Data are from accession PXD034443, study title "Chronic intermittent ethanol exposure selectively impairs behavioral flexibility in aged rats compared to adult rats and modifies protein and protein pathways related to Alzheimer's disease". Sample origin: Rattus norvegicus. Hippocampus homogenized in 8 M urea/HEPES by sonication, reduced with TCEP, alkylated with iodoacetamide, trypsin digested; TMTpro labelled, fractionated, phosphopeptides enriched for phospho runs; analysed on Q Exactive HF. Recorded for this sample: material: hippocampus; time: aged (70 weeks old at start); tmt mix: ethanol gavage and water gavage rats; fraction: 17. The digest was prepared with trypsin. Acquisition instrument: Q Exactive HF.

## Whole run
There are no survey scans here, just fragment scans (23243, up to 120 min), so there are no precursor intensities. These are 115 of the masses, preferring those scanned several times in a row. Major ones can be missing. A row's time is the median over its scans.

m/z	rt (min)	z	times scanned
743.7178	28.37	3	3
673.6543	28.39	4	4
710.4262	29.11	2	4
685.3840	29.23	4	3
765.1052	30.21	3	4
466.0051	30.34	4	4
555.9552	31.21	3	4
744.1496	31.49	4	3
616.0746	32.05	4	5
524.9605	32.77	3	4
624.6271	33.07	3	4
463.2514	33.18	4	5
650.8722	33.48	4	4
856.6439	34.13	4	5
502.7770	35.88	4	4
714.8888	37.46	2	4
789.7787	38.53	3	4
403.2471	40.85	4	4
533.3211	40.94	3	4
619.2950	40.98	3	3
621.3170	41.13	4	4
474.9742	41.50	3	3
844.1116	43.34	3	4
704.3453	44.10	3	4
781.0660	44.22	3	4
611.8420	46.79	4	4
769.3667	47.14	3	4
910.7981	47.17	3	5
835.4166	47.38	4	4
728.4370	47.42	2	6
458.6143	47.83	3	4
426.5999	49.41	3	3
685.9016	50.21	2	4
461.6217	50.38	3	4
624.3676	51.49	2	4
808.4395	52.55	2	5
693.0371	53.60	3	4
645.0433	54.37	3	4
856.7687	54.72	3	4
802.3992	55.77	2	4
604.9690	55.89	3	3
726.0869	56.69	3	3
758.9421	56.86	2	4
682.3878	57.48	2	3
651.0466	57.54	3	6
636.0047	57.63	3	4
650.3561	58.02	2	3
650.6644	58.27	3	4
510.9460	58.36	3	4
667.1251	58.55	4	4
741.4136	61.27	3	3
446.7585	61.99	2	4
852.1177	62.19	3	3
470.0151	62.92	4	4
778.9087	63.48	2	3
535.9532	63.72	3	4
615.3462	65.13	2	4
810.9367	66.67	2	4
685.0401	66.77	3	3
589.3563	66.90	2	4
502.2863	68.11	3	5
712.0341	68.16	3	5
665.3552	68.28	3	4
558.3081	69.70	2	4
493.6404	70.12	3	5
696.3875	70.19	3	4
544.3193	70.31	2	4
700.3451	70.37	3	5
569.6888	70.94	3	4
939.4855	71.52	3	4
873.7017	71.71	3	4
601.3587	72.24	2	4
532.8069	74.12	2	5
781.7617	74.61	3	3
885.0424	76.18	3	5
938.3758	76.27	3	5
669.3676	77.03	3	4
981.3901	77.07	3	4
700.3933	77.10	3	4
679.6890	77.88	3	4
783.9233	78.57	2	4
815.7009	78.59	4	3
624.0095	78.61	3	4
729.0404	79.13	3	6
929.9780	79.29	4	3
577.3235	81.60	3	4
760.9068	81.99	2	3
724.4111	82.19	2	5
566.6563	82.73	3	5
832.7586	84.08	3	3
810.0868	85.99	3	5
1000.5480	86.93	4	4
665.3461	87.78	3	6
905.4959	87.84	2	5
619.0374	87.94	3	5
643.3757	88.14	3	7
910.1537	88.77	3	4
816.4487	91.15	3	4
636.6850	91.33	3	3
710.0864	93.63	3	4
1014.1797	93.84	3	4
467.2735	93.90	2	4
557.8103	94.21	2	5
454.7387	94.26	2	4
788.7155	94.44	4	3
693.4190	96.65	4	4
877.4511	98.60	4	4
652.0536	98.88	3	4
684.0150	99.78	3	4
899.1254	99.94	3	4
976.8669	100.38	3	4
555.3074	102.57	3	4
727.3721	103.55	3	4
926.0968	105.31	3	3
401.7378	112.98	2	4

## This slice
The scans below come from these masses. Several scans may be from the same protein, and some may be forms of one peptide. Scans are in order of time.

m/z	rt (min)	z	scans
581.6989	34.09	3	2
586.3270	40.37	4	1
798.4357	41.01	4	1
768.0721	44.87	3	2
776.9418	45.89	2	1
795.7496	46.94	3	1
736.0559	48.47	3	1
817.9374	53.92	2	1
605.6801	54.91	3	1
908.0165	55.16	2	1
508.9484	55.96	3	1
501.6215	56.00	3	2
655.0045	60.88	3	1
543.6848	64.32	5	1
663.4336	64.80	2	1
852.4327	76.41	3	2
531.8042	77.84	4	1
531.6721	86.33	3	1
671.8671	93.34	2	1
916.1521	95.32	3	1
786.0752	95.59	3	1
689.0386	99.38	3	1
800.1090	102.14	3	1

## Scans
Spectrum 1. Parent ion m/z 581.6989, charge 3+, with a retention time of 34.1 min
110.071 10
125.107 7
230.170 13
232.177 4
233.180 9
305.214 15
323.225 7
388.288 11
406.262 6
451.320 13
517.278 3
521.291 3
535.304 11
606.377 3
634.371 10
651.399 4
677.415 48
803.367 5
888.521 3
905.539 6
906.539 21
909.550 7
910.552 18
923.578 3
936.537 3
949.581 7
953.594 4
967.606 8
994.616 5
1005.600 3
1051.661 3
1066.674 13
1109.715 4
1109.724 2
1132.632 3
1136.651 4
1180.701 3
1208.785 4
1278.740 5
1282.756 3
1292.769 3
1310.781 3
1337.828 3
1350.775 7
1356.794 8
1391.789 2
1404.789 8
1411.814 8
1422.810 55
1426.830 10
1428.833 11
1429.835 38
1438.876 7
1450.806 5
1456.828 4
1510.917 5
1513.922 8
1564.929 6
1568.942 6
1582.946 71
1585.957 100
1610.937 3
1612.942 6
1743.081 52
Candidate: (+304.21)-TEVK(+304.21)PEK(+304.21)
Conf.: very high, 98%
From: Ubiquitin carboxyl-terminal hydrolase 8 (Usp8, D3ZN39)
Peak identities: 305.214 -> tag ion, 406.262 -> b(1), 451.320 -> y(1), 535.304 -> b(2), 606.377 -> a(3), 634.371 -> b(3), 677.415 -> y(3), 1066.674 -> b(4), 1109.715 -> y(4), 1208.785 -> y(5), 1292.769 -> b(6), 1337.828 -> y(6), 1743.081 -> precursor

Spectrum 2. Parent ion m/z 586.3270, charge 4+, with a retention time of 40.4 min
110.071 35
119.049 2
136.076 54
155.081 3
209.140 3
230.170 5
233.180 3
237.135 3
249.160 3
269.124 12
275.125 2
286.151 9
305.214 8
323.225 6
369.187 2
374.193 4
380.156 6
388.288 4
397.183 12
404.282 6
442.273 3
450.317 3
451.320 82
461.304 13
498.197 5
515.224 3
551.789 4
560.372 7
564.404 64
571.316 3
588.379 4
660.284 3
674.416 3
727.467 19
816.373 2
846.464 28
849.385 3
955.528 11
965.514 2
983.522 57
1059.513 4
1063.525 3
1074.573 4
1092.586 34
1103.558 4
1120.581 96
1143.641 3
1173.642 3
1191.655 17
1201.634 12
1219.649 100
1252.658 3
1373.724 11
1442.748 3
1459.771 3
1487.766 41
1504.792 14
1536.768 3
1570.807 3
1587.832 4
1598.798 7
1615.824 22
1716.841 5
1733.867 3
Candidate: (+304.21)-VGVNGDHHVPGNQYLK(+304.21)
Conf.: very high, 99%
From: Phospholipid phosphatase-related protein type 4 (Plppr4, Q7TMB7)
Peak identities: 110.071 -> Imm-H, 136.076 -> Imm-Y, 155.081 -> internal PG, 209.140 -> internal HV-CO, 237.135 -> internal HV, 269.124 -> internal PGN, 275.125 -> internal HH, 305.214 -> tag ion, 374.193 -> internal HHV, 397.183 -> internal PGNQ, 404.282 -> b(1), 451.320 -> y(1), 461.304 -> b(2), 551.789 -> b(8)-H2O^2+, 560.372 -> b(3), 564.404 -> y(2), 674.416 -> b(4), 727.467 -> y(3), 846.464 -> b(6), 955.528 -> a(7), 965.514 -> b(7)-H2O, 983.522 -> b(7), 1092.586 -> a(8), 1103.558 -> b(8)-NH3, 1120.581 -> b(8), 1191.655 -> a(9), 1201.634 -> b(9)-H2O, 1219.649 -> b(9), 1373.724 -> b(11), 1459.771 -> a(12), 1487.766 -> b(12), 1587.832 -> a(13), 1598.798 -> b(13)-NH3, 1615.824 -> b(13)

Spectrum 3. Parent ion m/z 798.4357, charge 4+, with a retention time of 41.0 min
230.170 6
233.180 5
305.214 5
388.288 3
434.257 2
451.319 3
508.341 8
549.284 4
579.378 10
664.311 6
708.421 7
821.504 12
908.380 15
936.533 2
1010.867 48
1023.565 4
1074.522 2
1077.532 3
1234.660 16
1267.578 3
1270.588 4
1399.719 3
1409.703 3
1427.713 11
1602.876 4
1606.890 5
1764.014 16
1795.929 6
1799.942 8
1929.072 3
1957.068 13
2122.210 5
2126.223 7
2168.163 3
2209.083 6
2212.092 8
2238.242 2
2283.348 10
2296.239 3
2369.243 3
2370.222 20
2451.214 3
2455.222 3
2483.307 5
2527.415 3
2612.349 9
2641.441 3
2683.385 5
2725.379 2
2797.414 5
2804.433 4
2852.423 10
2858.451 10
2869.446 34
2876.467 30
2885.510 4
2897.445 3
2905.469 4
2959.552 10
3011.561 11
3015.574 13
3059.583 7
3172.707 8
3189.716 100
Candidate: (+304.21)-EDDEDSK(+304.21)PK(+304.21)PNSDLEAGK(+304.21)
Conf.: very high, 99%
From: Sodium channel protein type 8 subunit alpha (Scn8a, O88420)
Peak identities: 305.214 -> tag ion, 434.257 -> b(1), 451.319 -> y(1), 508.341 -> y(2), 549.284 -> b(2), 579.378 -> y(3), 664.311 -> b(3), 708.421 -> y(4), 821.504 -> y(5), 908.380 -> b(5), 936.533 -> y(6), 1023.565 -> y(7), 1234.660 -> y(9), 1399.719 -> a(7), 1409.703 -> b(7)-H2O, 1427.713 -> b(7), 1764.014 -> y(11), 1929.072 -> a(9), 1957.068 -> b(9), 2168.163 -> b(11), 2283.348 -> y(13), 2370.222 -> b(13), 2483.307 -> b(14), 2527.415 -> y(15), 2612.349 -> b(15), 2683.385 -> b(16)

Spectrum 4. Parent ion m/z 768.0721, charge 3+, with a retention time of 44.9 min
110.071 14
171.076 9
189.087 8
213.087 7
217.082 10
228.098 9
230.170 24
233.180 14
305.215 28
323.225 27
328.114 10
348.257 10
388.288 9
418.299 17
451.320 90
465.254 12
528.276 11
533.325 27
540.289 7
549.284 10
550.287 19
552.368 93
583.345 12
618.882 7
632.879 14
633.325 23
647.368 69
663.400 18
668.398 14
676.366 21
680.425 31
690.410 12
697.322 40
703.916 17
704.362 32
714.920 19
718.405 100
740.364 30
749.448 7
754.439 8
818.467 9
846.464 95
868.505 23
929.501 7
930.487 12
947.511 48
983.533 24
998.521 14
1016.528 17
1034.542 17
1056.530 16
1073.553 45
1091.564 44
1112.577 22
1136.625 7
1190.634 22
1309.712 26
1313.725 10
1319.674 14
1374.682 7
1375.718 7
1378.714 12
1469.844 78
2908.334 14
Candidate: (+304.21)-LDNAQTSGVEDTSQTK(+304.21)
Conf.: very high, 99%
From: Remodeling and spacing factor 1 (Rsf1, D3ZGQ8)
Peak identities: 171.076 -> internal TS-H2O, 189.087 -> internal TS, 217.082 -> internal DT, 305.215 -> tag ion, 418.299 -> b(1), 451.320 -> y(1), 533.325 -> b(2), 552.368 -> y(2), 647.368 -> b(3), 663.400 -> y(3)-NH3, 680.425 -> y(3), 690.410 -> a(4), 718.405 -> b(4), 749.448 -> y(4)-H2O, 818.467 -> a(5), 846.464 -> b(5), 868.505 -> y(5), 929.501 -> b(6)-H2O, 930.487 -> b(6)-NH3, 947.511 -> b(6), 983.533 -> y(6), 1016.528 -> b(7)-H2O, 1034.542 -> b(7), 1073.553 -> b(8)-H2O, 1091.564 -> b(8), 1112.577 -> y(7), 1190.634 -> b(9), 1319.674 -> b(10)

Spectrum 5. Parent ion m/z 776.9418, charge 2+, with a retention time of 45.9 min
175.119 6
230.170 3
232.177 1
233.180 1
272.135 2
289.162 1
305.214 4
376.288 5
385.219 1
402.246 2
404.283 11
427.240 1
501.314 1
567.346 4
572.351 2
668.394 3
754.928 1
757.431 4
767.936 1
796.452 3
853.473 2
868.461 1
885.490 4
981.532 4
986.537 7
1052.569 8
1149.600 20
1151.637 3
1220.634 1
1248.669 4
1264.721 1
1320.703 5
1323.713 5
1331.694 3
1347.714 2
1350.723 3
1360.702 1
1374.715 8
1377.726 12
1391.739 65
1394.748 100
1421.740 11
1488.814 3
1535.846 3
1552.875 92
Candidate: (+304.21)-VYTQGQAVLNR
Conf.: very high, 99%
From: Aminopeptidase B (Rnpep, O09175)
Peak identities: 175.119 -> y(1), 272.135 -> y(2)-NH3, 289.162 -> y(2), 305.214 -> tag ion, 376.288 -> a(1), 385.219 -> y(3)-NH3, 402.246 -> y(3), 404.283 -> b(1), 501.314 -> y(4), 567.346 -> b(2), 572.351 -> y(5), 668.394 -> b(3), 757.431 -> y(7), 767.936 -> precursor-H2O^2+, 796.452 -> b(4), 853.473 -> b(5), 868.461 -> y(8)-NH3, 885.490 -> y(8), 981.532 -> b(6), 986.537 -> y(9), 1052.569 -> b(7), 1149.600 -> y(10), 1151.637 -> b(8), 1264.721 -> b(9), 1552.875 -> precursor

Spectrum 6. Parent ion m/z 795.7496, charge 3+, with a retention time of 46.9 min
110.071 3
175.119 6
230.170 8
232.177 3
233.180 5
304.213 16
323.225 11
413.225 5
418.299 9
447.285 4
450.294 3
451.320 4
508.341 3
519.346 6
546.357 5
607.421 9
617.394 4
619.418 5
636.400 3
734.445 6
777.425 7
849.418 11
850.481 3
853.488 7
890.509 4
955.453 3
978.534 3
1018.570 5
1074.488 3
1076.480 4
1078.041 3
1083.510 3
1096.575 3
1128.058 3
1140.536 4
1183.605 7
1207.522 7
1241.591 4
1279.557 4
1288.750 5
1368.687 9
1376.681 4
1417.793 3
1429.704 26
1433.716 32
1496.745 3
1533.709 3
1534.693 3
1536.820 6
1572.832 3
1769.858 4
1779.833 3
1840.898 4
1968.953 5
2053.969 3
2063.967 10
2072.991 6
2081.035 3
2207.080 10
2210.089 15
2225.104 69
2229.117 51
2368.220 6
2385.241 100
Candidate: (+304.21)-K(+304.21)DYETYQPFQNSTR
Conf.: high, 90%
From: Catenin delta 2 (Ctnnd2, F1M787)
Peak identities: 175.119 -> y(1), 849.418 -> y(7), 1140.536 -> y(9), 1241.591 -> y(10), 1533.709 -> y(12), 1536.820 -> b(7), 2385.241 -> precursor

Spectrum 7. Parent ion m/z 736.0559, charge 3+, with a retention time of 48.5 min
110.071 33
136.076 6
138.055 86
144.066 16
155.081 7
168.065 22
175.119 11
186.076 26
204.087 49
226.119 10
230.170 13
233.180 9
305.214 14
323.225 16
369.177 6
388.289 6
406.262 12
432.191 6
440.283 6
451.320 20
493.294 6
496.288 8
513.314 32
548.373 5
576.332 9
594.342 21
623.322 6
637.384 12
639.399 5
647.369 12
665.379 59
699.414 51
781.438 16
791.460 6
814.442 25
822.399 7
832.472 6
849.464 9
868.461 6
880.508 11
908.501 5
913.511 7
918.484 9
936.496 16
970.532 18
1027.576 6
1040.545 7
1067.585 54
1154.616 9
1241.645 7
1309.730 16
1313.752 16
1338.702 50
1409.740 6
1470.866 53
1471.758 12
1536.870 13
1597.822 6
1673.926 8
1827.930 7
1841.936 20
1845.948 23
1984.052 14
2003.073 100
Candidate: (+304.21)-TSTAPSSPGVDSVPLQR plus O-linked sugar of composition HexNAc1 (+203.079 Da), site not determined
Conf.: high, 90%
From: Catenin delta 2 (Ctnnd2, F1M787)
Peak identities: 138.055 -> HexNAc fragment, 144.066 -> HexNAc fragment, 155.081 -> internal PG, 168.065 -> HexNAc-2H2O, 175.119 -> y(1), 186.076 -> HexNAc-H2O, 204.087 -> HexNAc, 305.214 -> tag ion, 369.177 -> internal PSSP, 406.262 -> b(1), 493.294 -> b(2), 496.288 -> y(4)-NH3, 513.314 -> y(4), 576.332 -> b(3)-H2O, 594.342 -> b(3), 637.384 -> a(4), 647.369 -> b(4)-H2O, 665.379 -> b(4), 699.414 -> y(6), 814.442 -> y(7), 849.464 -> b(6), 908.501 -> a(7), 913.511 -> y(8), 918.484 -> b(7)-H2O, 936.496 -> b(7), 970.532 -> y(9), 1067.585 -> y(10), 1154.616 -> y(11), 1241.645 -> y(12), 1338.702 -> y(13), 1409.740 -> y(14), 1597.822 -> y(16), 2003.073 -> Y0

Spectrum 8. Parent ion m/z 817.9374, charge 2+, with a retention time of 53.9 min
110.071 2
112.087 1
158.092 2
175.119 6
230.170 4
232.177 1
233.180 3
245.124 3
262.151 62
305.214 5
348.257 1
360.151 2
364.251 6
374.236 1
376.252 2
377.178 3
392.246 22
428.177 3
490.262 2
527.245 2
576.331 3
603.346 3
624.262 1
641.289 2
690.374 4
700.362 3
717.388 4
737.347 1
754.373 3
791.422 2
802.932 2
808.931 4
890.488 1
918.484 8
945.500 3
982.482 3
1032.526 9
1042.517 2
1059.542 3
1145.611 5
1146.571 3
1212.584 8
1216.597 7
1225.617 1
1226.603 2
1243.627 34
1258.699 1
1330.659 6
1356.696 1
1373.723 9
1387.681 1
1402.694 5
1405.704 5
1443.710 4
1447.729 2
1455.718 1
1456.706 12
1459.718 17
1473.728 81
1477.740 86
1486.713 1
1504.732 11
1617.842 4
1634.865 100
Candidate: (+304.21)-SPSNEVNLLDSR
Conf.: very high, 99%
From: Ephrin type-A receptor 5 (Epha5, P54757)
Peak identities: 112.087 -> Imm-R-NH3, 158.092 -> y(1)-NH3, 175.119 -> y(1), 245.124 -> y(2)-NH3, 262.151 -> y(2), 305.214 -> tag ion, 360.151 -> y(3)-NH3, 364.251 -> a(1), 377.178 -> y(3), 392.246 -> b(1), 428.177 -> internal PSNE, 490.262 -> y(4), 527.245 -> internal PSNEV, 576.331 -> b(3), 603.346 -> y(5), 641.289 -> internal PSNEVN, 690.374 -> b(4), 700.362 -> y(6)-NH3, 717.388 -> y(6), 808.931 -> precursor-H2O^2+, 890.488 -> a(6), 918.484 -> b(6), 945.500 -> y(8), 1032.526 -> b(7), 1042.517 -> y(9)-NH3, 1059.542 -> y(9), 1145.611 -> b(8), 1146.571 -> y(10), 1225.617 -> y(11)-H2O, 1226.603 -> y(11)-NH3, 1243.627 -> y(11), 1258.699 -> b(9), 1356.696 -> b(10)-NH3, 1373.723 -> b(10), 1634.865 -> precursor

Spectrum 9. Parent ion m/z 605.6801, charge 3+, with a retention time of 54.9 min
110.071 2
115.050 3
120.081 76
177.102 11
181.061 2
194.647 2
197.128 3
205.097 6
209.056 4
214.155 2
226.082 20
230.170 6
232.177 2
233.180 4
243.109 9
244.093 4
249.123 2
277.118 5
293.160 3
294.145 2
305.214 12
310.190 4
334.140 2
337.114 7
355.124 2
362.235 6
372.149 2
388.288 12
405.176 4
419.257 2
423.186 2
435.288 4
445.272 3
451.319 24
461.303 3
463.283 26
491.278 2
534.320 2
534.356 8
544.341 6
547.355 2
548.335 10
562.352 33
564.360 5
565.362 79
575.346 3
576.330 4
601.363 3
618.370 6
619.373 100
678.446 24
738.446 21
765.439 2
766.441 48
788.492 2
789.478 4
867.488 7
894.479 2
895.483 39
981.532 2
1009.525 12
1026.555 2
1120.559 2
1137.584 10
Candidate: (+304.21)-GTVGFENQINK(+304.21)
Conf.: very high, 99%
From: Glutamate decarboxylase 1 (Gad1, P18088)
Peak identities: 120.081 -> Imm-F, 177.102 -> internal GF-CO, 205.097 -> internal GF, 226.082 -> internal EN-H2O, 243.109 -> internal NQ, 244.093 -> internal EN, 249.123 -> internal FE-CO, 277.118 -> internal FE, 305.214 -> tag ion, 334.140 -> internal GFE, 362.235 -> b(1), 372.149 -> internal ENQ, 435.288 -> a(2), 445.272 -> b(2)-H2O, 451.319 -> y(1), 463.283 -> b(2), 534.356 -> a(3), 544.341 -> b(3)-H2O, 547.355 -> y(2)-H2O, 548.335 -> y(2)-NH3, 562.352 -> b(3), 565.362 -> y(2), 601.363 -> b(4)-H2O, 619.373 -> b(4), 678.446 -> y(3), 738.446 -> a(5), 766.441 -> b(5), 788.492 -> y(4)-H2O, 789.478 -> y(4)-NH3, 867.488 -> a(6), 895.483 -> b(6), 981.532 -> a(7), 1009.525 -> b(7), 1120.559 -> b(8)-NH3, 1137.584 -> b(8)

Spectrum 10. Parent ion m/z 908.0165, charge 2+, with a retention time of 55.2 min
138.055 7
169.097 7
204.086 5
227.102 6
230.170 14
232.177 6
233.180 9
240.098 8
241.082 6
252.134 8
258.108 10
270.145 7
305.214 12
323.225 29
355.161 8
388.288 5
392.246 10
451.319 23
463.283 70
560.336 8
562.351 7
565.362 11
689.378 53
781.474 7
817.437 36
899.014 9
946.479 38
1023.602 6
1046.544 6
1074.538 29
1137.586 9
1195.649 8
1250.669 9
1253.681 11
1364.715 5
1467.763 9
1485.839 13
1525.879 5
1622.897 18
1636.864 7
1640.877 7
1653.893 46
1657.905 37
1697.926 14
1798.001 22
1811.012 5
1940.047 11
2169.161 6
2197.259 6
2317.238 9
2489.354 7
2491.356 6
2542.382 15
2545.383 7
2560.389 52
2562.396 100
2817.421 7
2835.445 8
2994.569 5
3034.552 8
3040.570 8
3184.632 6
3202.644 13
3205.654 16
Same neutral mass as scan 9, at another charge and at about the same time. Recurring here: scan 9's b(2), b(3), b(8), y(1) and y(2).
Candidate: (+304.21)-GTVGFENQINK(+304.21)
Conf.: very high, 99%
From: Glutamate decarboxylase 1 (Gad1, P18088)
Peak identities: 305.214 -> tag ion, 451.319 -> y(1), 463.283 -> b(2), 562.351 -> b(3), 565.362 -> y(2), 899.014 -> precursor-H2O^2+, 1137.586 -> b(8), 1250.669 -> b(9), 1253.681 -> y(8), 1364.715 -> b(10)

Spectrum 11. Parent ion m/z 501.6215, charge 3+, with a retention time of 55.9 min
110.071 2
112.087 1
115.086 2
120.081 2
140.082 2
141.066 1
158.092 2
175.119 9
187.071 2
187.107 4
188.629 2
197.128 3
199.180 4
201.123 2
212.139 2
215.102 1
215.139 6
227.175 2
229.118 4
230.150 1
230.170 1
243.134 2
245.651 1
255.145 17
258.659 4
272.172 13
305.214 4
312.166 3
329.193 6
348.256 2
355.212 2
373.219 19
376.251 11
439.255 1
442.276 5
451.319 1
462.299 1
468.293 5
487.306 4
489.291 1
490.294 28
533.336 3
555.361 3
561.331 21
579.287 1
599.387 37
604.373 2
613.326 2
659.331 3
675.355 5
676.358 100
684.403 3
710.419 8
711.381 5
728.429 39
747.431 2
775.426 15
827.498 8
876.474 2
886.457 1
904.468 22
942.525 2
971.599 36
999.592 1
Candidate: (+304.21)-ANADVEIITPR
Conf.: very high, 99%
From: Phospholipid phosphatase-related protein type 4 (Plppr4, Q7TMB7)
Peak identities: 112.087 -> Imm-R-NH3, 158.092 -> y(1)-NH3, 175.119 -> y(1), 187.071 -> internal AD, 187.107 -> internal DV-CO, 197.128 -> internal IT-H2O, 199.180 -> internal II-CO, 201.123 -> internal VE-CO, 215.102 -> internal DV, 215.139 -> internal IT, 227.175 -> internal II, 229.118 -> internal VE, 243.134 -> internal EI, 255.145 -> y(2)-NH3, 272.172 -> y(2), 305.214 -> tag ion, 348.256 -> a(1), 355.212 -> y(3)-H2O, 373.219 -> y(3), 376.251 -> b(1), 462.299 -> a(2), 468.293 -> y(4)-H2O, 490.294 -> b(2), 533.336 -> a(3), 561.331 -> b(3), 599.387 -> y(5), 659.331 -> b(4)-NH3, 676.358 -> b(4), 710.419 -> y(6)-H2O, 728.429 -> y(6), 747.431 -> a(5), 775.426 -> b(5), 827.498 -> y(7), 876.474 -> a(6), 886.457 -> b(6)-H2O, 904.468 -> b(6), 942.525 -> y(8)

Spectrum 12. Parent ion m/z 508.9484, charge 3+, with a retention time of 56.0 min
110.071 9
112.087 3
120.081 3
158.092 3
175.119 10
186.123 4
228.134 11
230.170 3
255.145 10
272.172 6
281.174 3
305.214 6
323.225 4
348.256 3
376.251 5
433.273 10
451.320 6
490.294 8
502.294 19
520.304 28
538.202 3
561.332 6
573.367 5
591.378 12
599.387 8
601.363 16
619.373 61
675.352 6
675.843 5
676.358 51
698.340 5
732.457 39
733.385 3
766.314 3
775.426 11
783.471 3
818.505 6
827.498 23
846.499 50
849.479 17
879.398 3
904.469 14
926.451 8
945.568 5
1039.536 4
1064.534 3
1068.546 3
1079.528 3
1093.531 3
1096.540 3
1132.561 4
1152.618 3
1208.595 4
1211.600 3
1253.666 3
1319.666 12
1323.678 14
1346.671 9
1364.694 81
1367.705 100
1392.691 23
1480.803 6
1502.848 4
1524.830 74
Relative to scan 11, the neutral mass is about 21.98 Da heavier. Shared peaks include that scan's b(1), b(2), b(3), b(4), b(5), y(1), y(2) and y(5). Shifted by that mass: that scan's b(6) to 926.451, y(7) to 849.479.
Candidate: (+304.21)-ANADVEIITPR plus a sodium ion in place of a proton (+21.982 Da), site not determined
Conf.: high, 90%
From: Phospholipid phosphatase-related protein type 4 (Plppr4, Q7TMB7)
Peak identities: 112.087 -> Imm-R-NH3, 158.092 -> y(1)-NH3, 175.119 -> y(1), 255.145 -> y(2)-NH3, 272.172 -> y(2), 305.214 -> tag ion, 348.256 -> a(1), 376.251 -> b(1), 490.294 -> b(2), 561.332 -> b(3), 599.387 -> y(5), 676.358 -> b(4), 733.385 -> y(6)-NH3, 775.426 -> b(5), 849.479 -> y(7), 926.451 -> b(6), 1039.536 -> b(7), 1132.561 -> y(10)-NH3, 1152.618 -> b(8), 1253.666 -> b(9), 1524.830 -> precursor

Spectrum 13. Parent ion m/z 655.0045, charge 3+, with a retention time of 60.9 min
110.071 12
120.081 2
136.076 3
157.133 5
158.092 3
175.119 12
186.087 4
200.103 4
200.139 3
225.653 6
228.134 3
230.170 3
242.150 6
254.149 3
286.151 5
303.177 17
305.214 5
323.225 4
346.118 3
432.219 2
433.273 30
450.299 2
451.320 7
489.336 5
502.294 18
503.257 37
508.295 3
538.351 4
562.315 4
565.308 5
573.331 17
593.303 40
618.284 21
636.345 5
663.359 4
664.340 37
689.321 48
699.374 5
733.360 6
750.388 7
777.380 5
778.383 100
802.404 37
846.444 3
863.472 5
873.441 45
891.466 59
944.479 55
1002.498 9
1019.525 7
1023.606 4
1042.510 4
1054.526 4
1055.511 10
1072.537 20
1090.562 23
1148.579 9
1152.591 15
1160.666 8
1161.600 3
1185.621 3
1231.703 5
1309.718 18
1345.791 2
Candidate: (+304.21)-QC(+57.02)ANLQAAIADAEQR
Conf.: very high, 99%
From: Keratin, type II cytoskeletal 6A (KRT6A, P02538, Homo sapiens) (or a close relative), a common contaminant
Peak identities: 158.092 -> y(1)-NH3, 175.119 -> y(1), 186.087 -> internal AN, 200.103 -> internal QA, 200.139 -> internal NL-CO, 228.134 -> internal NL, 242.150 -> internal LQ, 286.151 -> y(2)-NH3, 303.177 -> y(2), 305.214 -> tag ion, 346.118 -> internal C(+57.02)AN, 432.219 -> y(3), 433.273 -> b(1), 503.257 -> y(4), 565.308 -> a(2), 593.303 -> b(2), 618.284 -> y(5), 636.345 -> a(3), 664.340 -> b(3), 689.321 -> y(6), 750.388 -> a(4), 778.383 -> b(4), 802.404 -> y(7), 863.472 -> a(5), 873.441 -> y(8), 891.466 -> b(5), 944.479 -> y(9), 1002.498 -> b(6)-NH3, 1019.525 -> b(6), 1054.526 -> y(10)-H2O, 1055.511 -> y(10)-NH3, 1072.537 -> y(10), 1090.562 -> b(7), 1161.600 -> b(8), 1185.621 -> y(11)

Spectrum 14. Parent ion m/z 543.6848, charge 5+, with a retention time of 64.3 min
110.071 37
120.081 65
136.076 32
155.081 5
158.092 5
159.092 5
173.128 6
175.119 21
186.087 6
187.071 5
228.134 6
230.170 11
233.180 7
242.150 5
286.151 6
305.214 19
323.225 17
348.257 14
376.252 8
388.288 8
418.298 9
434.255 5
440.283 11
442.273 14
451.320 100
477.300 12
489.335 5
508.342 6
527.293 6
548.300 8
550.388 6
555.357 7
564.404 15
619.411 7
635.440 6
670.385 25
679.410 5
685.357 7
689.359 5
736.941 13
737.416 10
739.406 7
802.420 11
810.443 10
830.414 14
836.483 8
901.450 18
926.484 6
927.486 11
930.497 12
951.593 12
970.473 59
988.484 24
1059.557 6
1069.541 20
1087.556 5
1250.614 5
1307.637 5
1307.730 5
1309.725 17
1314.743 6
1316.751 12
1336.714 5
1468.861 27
Candidate: (+304.21)-HIDC(+57.02)ASVYGNETEIGEALK(+304.21)
Conf.: very high, 99%
From: Aldo-keto reductase family 1 member A1 (Akr1a1, P51635)
Peak identities: 110.071 -> Imm-H, 136.076 -> Imm-Y, 187.071 -> internal GE, 305.214 -> tag ion, 442.273 -> b(1), 451.320 -> y(1), 555.357 -> b(2), 564.404 -> y(2), 635.440 -> y(3), 670.385 -> b(3), 802.420 -> a(4), 830.414 -> b(4), 901.450 -> b(5), 970.473 -> b(6)-H2O, 988.484 -> b(6), 1059.557 -> a(7), 1069.541 -> b(7)-H2O, 1087.556 -> b(7), 1250.614 -> b(8), 1307.637 -> b(9)

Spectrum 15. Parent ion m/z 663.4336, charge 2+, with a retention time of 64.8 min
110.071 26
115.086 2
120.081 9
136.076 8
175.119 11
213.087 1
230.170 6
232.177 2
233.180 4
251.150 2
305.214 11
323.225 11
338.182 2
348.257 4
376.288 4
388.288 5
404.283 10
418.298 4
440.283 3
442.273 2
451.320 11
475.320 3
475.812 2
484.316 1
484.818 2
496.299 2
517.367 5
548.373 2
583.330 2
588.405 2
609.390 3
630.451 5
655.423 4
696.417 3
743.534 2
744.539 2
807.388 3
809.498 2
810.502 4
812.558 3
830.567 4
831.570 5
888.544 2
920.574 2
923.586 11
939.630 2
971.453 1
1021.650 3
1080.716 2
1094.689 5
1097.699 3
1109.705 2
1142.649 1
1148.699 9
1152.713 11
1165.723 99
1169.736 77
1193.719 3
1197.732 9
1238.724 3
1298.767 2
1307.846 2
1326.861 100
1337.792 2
Candidate: (+304.21)-VLLLSHLAR
Conf.: very high, 99%
From: SEC63 homolog, protein translocation regulator (Sec63, A0A8I5ZYJ9)
Peak identities: 110.071 -> Imm-H, 175.119 -> y(1), 305.214 -> tag ion, 376.288 -> a(1), 404.283 -> b(1), 484.316 -> b(6)^2+, 496.299 -> y(4), 517.367 -> b(2), 583.330 -> y(5), 630.451 -> b(3), 696.417 -> y(6), 743.534 -> b(4), 809.498 -> y(7), 812.558 -> b(5)-H2O, 830.567 -> b(5), 1080.716 -> b(7)

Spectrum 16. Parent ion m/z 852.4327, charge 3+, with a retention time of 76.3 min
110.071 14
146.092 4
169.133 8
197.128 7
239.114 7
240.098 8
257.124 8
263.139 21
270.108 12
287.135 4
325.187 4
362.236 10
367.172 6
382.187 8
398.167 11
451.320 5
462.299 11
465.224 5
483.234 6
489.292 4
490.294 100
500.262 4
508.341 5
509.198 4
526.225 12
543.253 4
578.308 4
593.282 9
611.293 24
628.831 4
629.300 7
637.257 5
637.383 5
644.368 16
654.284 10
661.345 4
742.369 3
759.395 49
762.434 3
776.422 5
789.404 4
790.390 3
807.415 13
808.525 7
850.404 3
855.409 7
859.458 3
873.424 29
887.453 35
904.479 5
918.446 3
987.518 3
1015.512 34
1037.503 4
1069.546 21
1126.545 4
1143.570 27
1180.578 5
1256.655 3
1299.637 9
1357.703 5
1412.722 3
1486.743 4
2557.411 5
Candidate: (+304.21)-GQPGDQQQLTEPVPFHTQPF
Conf.: very high, 99%
From: Aminopeptidase B (Rnpep, O09175)
Peak identities: 110.071 -> Imm-H, 169.133 -> internal PV-CO, 197.128 -> internal PV, 239.114 -> internal HT, 257.124 -> internal QQ, 263.139 -> y(2), 270.108 -> internal PGD, 362.236 -> b(1), 367.172 -> internal HTQ, 382.187 -> internal PFH, 398.167 -> internal QPGD, 462.299 -> a(2), 483.234 -> internal PFHT, 490.294 -> b(2), 526.225 -> internal PGDQQ, 578.308 -> internal PVPFH, 611.293 -> y(5)-H2O, 629.300 -> y(5), 644.368 -> b(4), 654.284 -> internal PGDQQQ, 742.369 -> b(5)-NH3, 759.395 -> b(5), 855.409 -> y(7)-H2O, 859.458 -> a(6), 873.424 -> y(7), 887.453 -> b(6), 987.518 -> a(7), 1015.512 -> b(7), 1069.546 -> y(9), 1126.545 -> b(8)-NH3, 1143.570 -> b(8), 1180.578 -> y(10)-H2O, 1256.655 -> b(9), 1299.637 -> y(11), 1357.703 -> b(10), 1412.722 -> y(12), 1486.743 -> b(11)

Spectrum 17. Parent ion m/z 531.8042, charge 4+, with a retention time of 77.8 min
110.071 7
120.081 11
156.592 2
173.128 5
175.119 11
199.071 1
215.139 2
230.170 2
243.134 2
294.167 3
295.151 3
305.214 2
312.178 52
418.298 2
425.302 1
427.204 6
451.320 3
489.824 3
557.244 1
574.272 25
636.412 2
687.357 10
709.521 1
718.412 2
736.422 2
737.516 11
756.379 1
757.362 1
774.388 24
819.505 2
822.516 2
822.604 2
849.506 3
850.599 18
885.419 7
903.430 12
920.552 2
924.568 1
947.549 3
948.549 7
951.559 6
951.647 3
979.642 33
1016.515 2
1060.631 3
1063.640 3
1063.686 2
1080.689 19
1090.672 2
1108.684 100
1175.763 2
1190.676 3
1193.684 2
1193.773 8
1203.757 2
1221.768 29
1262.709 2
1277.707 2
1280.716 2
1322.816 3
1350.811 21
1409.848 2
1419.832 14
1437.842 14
Candidate: (+304.21)-K(+304.21)LEEIESLFDHR
Conf.: very high, 99%
From: Proton myo-inositol cotransporter (Slc2a13, Q921A2)
Peak identities: 110.071 -> Imm-H, 120.081 -> Imm-F, 156.592 -> y(2)^2+, 175.119 -> y(1), 215.139 -> internal LE-CO, 243.134 -> internal LE, 294.167 -> y(2)-H2O, 295.151 -> y(2)-NH3, 305.214 -> tag ion, 312.178 -> y(2), 427.204 -> y(3), 557.244 -> y(4)-NH3, 574.272 -> y(4), 687.357 -> y(5), 709.521 -> a(1), 737.516 -> b(1), 756.379 -> y(6)-H2O, 757.362 -> y(6)-NH3, 774.388 -> y(6), 822.604 -> a(2), 849.506 -> b(9)^2+, 850.599 -> b(2), 885.419 -> y(7)-H2O, 903.430 -> y(7), 951.647 -> a(3), 979.642 -> b(3), 1016.515 -> y(8), 1080.689 -> a(4), 1090.672 -> b(4)-H2O, 1108.684 -> b(4), 1193.773 -> a(5), 1203.757 -> b(5)-H2O, 1221.768 -> b(5), 1322.816 -> a(6), 1350.811 -> b(6), 1409.848 -> a(7), 1419.832 -> b(7)-H2O, 1437.842 -> b(7)

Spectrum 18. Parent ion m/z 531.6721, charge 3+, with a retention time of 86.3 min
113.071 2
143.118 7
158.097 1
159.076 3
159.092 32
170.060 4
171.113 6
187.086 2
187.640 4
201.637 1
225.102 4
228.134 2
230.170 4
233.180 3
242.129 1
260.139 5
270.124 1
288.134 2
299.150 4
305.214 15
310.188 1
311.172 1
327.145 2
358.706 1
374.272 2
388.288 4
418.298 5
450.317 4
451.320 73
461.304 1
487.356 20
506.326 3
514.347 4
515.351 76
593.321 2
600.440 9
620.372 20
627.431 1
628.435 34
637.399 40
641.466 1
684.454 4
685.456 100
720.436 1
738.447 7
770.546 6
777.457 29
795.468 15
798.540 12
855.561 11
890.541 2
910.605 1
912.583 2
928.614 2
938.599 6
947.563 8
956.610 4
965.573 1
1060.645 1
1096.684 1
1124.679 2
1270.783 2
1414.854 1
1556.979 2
Candidate: (+304.21)-PLIGLGTWK(+304.21)
Conf.: very high, 99%
From: Aldo-keto reductase family 1 member A1 (Akr1a1, P51635)
Peak identities: 143.118 -> internal IG-CO, 159.076 -> internal GT, 159.092 -> Imm-W, 171.113 -> internal IG, 228.134 -> internal GLG, 260.139 -> internal TW-CO, 270.124 -> internal TW-H2O, 288.134 -> internal TW, 305.214 -> tag ion, 374.272 -> a(1), 451.320 -> y(1), 487.356 -> a(2), 515.351 -> b(2), 600.440 -> a(3), 620.372 -> y(2)-NH3, 628.435 -> b(3), 637.399 -> y(2), 685.456 -> b(4), 720.436 -> y(3)-H2O, 738.447 -> y(3), 770.546 -> a(5), 777.457 -> y(4)-H2O, 795.468 -> y(4), 798.540 -> b(5), 855.561 -> b(6), 890.541 -> y(5)-H2O, 928.614 -> a(7), 938.599 -> b(7)-H2O, 947.563 -> y(6)-H2O, 956.610 -> b(7), 965.573 -> y(6), 1060.645 -> y(7)-H2O, 1124.679 -> b(8)-H2O

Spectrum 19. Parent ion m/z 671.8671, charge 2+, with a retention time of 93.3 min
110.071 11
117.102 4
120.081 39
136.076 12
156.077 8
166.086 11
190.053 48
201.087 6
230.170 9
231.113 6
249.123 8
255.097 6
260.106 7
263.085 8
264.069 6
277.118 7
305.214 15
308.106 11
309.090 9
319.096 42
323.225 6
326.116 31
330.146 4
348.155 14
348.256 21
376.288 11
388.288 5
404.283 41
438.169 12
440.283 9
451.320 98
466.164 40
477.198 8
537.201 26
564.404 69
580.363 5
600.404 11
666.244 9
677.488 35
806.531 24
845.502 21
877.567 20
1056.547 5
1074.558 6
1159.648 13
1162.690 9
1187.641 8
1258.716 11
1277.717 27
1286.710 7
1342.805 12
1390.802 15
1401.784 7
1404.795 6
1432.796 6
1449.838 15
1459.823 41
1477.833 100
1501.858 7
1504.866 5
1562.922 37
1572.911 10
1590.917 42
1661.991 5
Candidate: (+42.01)-M(+15.99)EFAELIK(+304.21)
Conf.: very high, 99%
From: Myotubularin-related protein 9 (Mtmr9, A6K6G4)
Peak identities: 120.081 -> Imm-F, 190.053 -> b(1), 255.097 -> b(2)-CH4SO, 305.214 -> tag ion, 319.096 -> b(2), 330.146 -> internal EFA-H2O, 348.155 -> internal EFA, 438.169 -> a(3), 451.320 -> y(1), 466.164 -> b(3), 477.198 -> internal EFAE, 537.201 -> b(4), 564.404 -> y(2), 666.244 -> b(5), 677.488 -> y(3), 806.531 -> y(4), 877.567 -> y(5)

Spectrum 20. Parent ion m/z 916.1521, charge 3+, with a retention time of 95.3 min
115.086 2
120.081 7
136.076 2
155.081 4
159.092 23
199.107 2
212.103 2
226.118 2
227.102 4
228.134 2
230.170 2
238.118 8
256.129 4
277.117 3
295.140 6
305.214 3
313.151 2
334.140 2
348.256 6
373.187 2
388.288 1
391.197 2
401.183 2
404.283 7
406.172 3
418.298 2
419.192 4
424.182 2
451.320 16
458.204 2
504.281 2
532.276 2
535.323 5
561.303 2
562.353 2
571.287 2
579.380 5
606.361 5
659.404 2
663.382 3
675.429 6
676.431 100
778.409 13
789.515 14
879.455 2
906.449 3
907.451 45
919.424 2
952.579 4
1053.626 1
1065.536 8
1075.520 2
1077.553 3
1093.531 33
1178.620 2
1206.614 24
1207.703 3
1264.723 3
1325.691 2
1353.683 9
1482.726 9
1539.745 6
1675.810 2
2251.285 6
Candidate: (+304.21)-VMAGDEWLFEGPGTYIPQK(+304.21)
Conf.: very high, 99%
From: Major vault protein (Mvp, Q62667)
Peak identities: 120.081 -> Imm-F, 136.076 -> Imm-Y, 155.081 -> internal GP, 159.092 -> Imm-W, 212.103 -> internal GPG, 226.118 -> internal PQ, 238.118 -> internal PGT-H2O, 256.129 -> internal PGT, 277.117 -> internal FE, 305.214 -> tag ion, 313.151 -> internal GPGT, 334.140 -> internal FEG, 404.283 -> b(1), 419.192 -> internal PGTY, 451.320 -> y(1), 532.276 -> internal PGTYI, 535.323 -> b(2), 562.353 -> y(2)-NH3, 579.380 -> y(2), 606.361 -> b(3), 659.404 -> y(3)-NH3, 663.382 -> b(4), 676.431 -> y(3), 778.409 -> b(5), 789.515 -> y(4), 879.455 -> a(6), 907.451 -> b(6), 952.579 -> y(5), 1053.626 -> y(6), 1065.536 -> a(7), 1075.520 -> b(7)-H2O, 1093.531 -> b(7), 1178.620 -> a(8), 1206.614 -> b(8), 1207.703 -> y(8), 1264.723 -> y(9), 1325.691 -> a(9), 1353.683 -> b(9), 1482.726 -> b(10), 1539.745 -> b(11), 1675.810 -> b(13)-H2O

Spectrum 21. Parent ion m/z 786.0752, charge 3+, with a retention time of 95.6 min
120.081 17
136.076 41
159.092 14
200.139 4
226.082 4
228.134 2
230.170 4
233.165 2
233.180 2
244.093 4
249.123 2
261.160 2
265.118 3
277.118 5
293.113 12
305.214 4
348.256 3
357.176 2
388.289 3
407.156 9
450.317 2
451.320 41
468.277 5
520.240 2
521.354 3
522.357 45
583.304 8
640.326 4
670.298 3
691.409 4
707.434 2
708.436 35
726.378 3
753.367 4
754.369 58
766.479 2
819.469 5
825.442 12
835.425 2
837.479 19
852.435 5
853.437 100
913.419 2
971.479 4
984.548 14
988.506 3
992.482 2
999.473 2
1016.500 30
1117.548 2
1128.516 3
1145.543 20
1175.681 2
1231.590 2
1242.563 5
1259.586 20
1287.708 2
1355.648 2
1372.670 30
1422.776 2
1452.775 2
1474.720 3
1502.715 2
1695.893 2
Candidate: (+304.21)-YDGNVYENLFEWAK(+304.21)
Conf.: very high, 99%
From: Peroxisomal acyl-coenzyme A oxidase 1 (Acox1, P07872)
Peak identities: 120.081 -> Imm-F, 136.076 -> Imm-Y, 159.092 -> Imm-W, 200.139 -> internal NL-CO, 226.082 -> internal EN-H2O, 228.134 -> internal NL, 233.165 -> internal LF-CO, 244.093 -> internal EN, 249.123 -> internal FE-CO, 261.160 -> internal LF, 265.118 -> internal YE-CO, 277.118 -> internal FE, 293.113 -> internal YE, 305.214 -> tag ion, 357.176 -> internal ENL, 407.156 -> internal YEN, 451.320 -> y(1), 468.277 -> b(1), 520.240 -> internal YENL, 522.357 -> y(2), 583.304 -> b(2), 640.326 -> b(3), 691.409 -> y(3)-NH3, 708.436 -> y(3), 726.378 -> a(4), 754.369 -> b(4), 819.469 -> y(4)-H2O, 825.442 -> a(5), 835.425 -> b(5)-H2O, 837.479 -> y(4), 853.437 -> b(5), 984.548 -> y(5), 988.506 -> a(6), 999.473 -> b(6)-NH3, 1016.500 -> b(6), 1117.548 -> a(7), 1128.516 -> b(7)-NH3, 1145.543 -> b(7), 1231.590 -> a(8), 1242.563 -> b(8)-NH3, 1259.586 -> b(8), 1355.648 -> b(9)-NH3, 1372.670 -> b(9), 1502.715 -> b(10)-NH3

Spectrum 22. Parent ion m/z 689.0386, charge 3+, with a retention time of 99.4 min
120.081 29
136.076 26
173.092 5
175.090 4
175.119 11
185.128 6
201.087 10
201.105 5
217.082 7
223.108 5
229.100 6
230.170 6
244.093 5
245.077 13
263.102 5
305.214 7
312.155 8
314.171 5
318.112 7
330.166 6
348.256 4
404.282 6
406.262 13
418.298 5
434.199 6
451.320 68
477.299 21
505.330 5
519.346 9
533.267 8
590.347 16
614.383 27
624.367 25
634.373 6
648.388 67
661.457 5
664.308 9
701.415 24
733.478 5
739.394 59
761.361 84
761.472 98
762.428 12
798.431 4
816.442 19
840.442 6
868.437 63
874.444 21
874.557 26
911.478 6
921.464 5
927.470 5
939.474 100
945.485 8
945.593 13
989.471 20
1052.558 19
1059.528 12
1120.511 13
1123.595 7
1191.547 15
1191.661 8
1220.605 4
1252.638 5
Candidate: (+304.21)-TIELIAMDLPMVSGDR
Conf.: very high, 99%
From: Sodium channel protein type 8 subunit alpha (Scn8a, O88420)
Peak identities: 175.119 -> y(1), 305.214 -> tag ion, 318.112 -> internal AMD, 406.262 -> b(1), 434.199 -> y(4), 519.346 -> b(2), 533.267 -> y(5), 648.388 -> b(3), 664.308 -> y(6), 733.478 -> a(4), 761.361 -> y(7), 761.472 -> b(4), 874.444 -> y(8), 874.557 -> b(5), 945.593 -> b(6), 989.471 -> y(9), 1120.511 -> y(10), 1191.547 -> y(11), 1191.661 -> b(8)

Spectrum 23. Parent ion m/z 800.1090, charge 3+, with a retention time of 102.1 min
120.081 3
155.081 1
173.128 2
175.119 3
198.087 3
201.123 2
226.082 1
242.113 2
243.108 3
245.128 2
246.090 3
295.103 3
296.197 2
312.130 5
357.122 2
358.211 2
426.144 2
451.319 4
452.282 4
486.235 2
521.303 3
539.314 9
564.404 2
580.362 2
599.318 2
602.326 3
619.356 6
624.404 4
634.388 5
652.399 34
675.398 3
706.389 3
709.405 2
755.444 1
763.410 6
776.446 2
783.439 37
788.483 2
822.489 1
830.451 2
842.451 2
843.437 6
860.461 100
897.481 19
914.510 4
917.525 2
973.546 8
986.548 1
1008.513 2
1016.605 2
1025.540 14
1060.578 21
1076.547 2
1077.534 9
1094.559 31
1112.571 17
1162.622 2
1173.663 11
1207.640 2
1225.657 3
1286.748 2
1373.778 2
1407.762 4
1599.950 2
Candidate: (+304.21)-FSIMNQSLLSIPGSPFLSR
Conf.: very high, 99%
From: Sodium channel protein type 8 subunit alpha (Scn8a, O88420)
Peak identities: 120.081 -> Imm-F, 155.081 -> internal PG, 173.128 -> internal SI-CO, 175.119 -> y(1), 201.123 -> internal SI, 242.113 -> internal PGS, 243.108 -> internal NQ, 245.128 -> internal PF, 246.090 -> internal MN, 358.211 -> y(3)-NH3, 452.282 -> b(1), 486.235 -> internal PGSPF, 521.303 -> b(2)-H2O, 539.314 -> b(2), 599.318 -> internal PGSPFL, 602.326 -> y(5)-NH3, 619.356 -> y(5), 624.404 -> a(3), 634.388 -> b(3)-H2O, 652.399 -> b(3), 706.389 -> y(6), 755.444 -> a(4), 763.410 -> y(7), 783.439 -> b(4), 842.451 -> y(8)-H2O, 843.437 -> y(8)-NH3, 860.461 -> y(8), 897.481 -> b(5), 973.546 -> y(9), 1008.513 -> b(6)-NH3, 1025.540 -> b(6), 1060.578 -> y(10), 1094.559 -> b(7)-H2O, 1112.571 -> b(7), 1173.663 -> y(11), 1207.640 -> b(8)-H2O, 1225.657 -> b(8), 1286.748 -> y(12), 1373.778 -> y(13), 1407.762 -> b(10)-H2O

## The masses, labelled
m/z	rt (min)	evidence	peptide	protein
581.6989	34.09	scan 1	(+304.21)-TEVK(+304.21)PEK(+304.21)	Usp8
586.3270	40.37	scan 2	(+304.21)-VGVNGDHHVPGNQYLK(+304.21)	Plppr4
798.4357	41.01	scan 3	(+304.21)-EDDEDSK(+304.21)PK(+304.21)PNSDLEAGK(+304.21)	Scn8a
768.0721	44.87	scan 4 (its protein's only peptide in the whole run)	(+304.21)-LDNAQTSGVEDTSQTK(+304.21)	Rsf1 (rests on one peptide)
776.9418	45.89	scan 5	(+304.21)-VYTQGQAVLNR	Rnpep
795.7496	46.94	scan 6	(+304.21)-K(+304.21)DYETYQPFQNSTR	Ctnnd2
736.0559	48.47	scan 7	(+304.21)-TSTAPSSPGVDSVPLQR with O-linked sugar of composition HexNAc1 (+203.079 Da) (unlocalised)	Ctnnd2
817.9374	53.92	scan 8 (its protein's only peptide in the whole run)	(+304.21)-SPSNEVNLLDSR	Epha5 (rests on one peptide)
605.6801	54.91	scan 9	(+304.21)-GTVGFENQINK(+304.21)	Gad1
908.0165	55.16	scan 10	(+304.21)-GTVGFENQINK(+304.21)	Gad1
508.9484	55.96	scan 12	(+304.21)-ANADVEIITPR + a sodium ion in place of a proton (+21.982 Da) (site open)	Plppr4
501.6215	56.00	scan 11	(+304.21)-ANADVEIITPR	Plppr4
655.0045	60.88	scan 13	(+304.21)-QC(+57.02)ANLQAAIADAEQR	KRT6A of Homo sapiens (or a close relative), a contaminant
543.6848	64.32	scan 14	(+304.21)-HIDC(+57.02)ASVYGNETEIGEALK(+304.21)	Akr1a1
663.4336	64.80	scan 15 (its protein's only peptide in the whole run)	(+304.21)-VLLLSHLAR	Sec63 (rests on one peptide)
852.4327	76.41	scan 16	(+304.21)-GQPGDQQQLTEPVPFHTQPF	Rnpep
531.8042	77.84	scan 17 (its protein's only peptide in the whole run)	(+304.21)-K(+304.21)LEEIESLFDHR	Slc2a13 (rests on one peptide)
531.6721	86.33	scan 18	(+304.21)-PLIGLGTWK(+304.21)	Akr1a1
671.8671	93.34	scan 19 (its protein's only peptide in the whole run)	(+42.01)-M(+15.99)EFAELIK(+304.21)	Mtmr9 (rests on one peptide)
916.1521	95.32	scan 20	(+304.21)-VMAGDEWLFEGPGTYIPQK(+304.21)	Mvp
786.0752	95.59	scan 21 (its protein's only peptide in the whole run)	(+304.21)-YDGNVYENLFEWAK(+304.21)	Acox1 (rests on one peptide)
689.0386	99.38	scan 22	(+304.21)-TIELIAMDLPMVSGDR	Scn8a
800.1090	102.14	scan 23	(+304.21)-FSIMNQSLLSIPGSPFLSR	Scn8a

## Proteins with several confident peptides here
- Scans 2, 11 and 12: 2 peptides of Phospholipid phosphatase-related protein type 4 (Plppr4, Q7TMB7). These scans cover residues 393-403 and 490-505 of its 766 residues.
- Scans 3, 22 and 23: 3 peptides of Sodium channel protein type 8 subunit alpha (Scn8a, O88420). These scans cover residues 46-63, 540-558 and 1824-1839 of its 1978 residues.
- Scans 5 and 16: 2 peptides of Aminopeptidase B (Rnpep, O09175). These scans cover residues 96-115 and 166-176 of its 650 residues.
- Scans 6 and 7: 2 peptides of Catenin delta 2 (Ctnnd2, F1M787). These scans cover residues 452-468 and 1174-1187 of its 1247 residues.
- Scans 14 and 18: 2 peptides of Aldo-keto reductase family 1 member A1 (Akr1a1, P51635). These scans cover residues 15-23 and 43-61 of its 325 residues.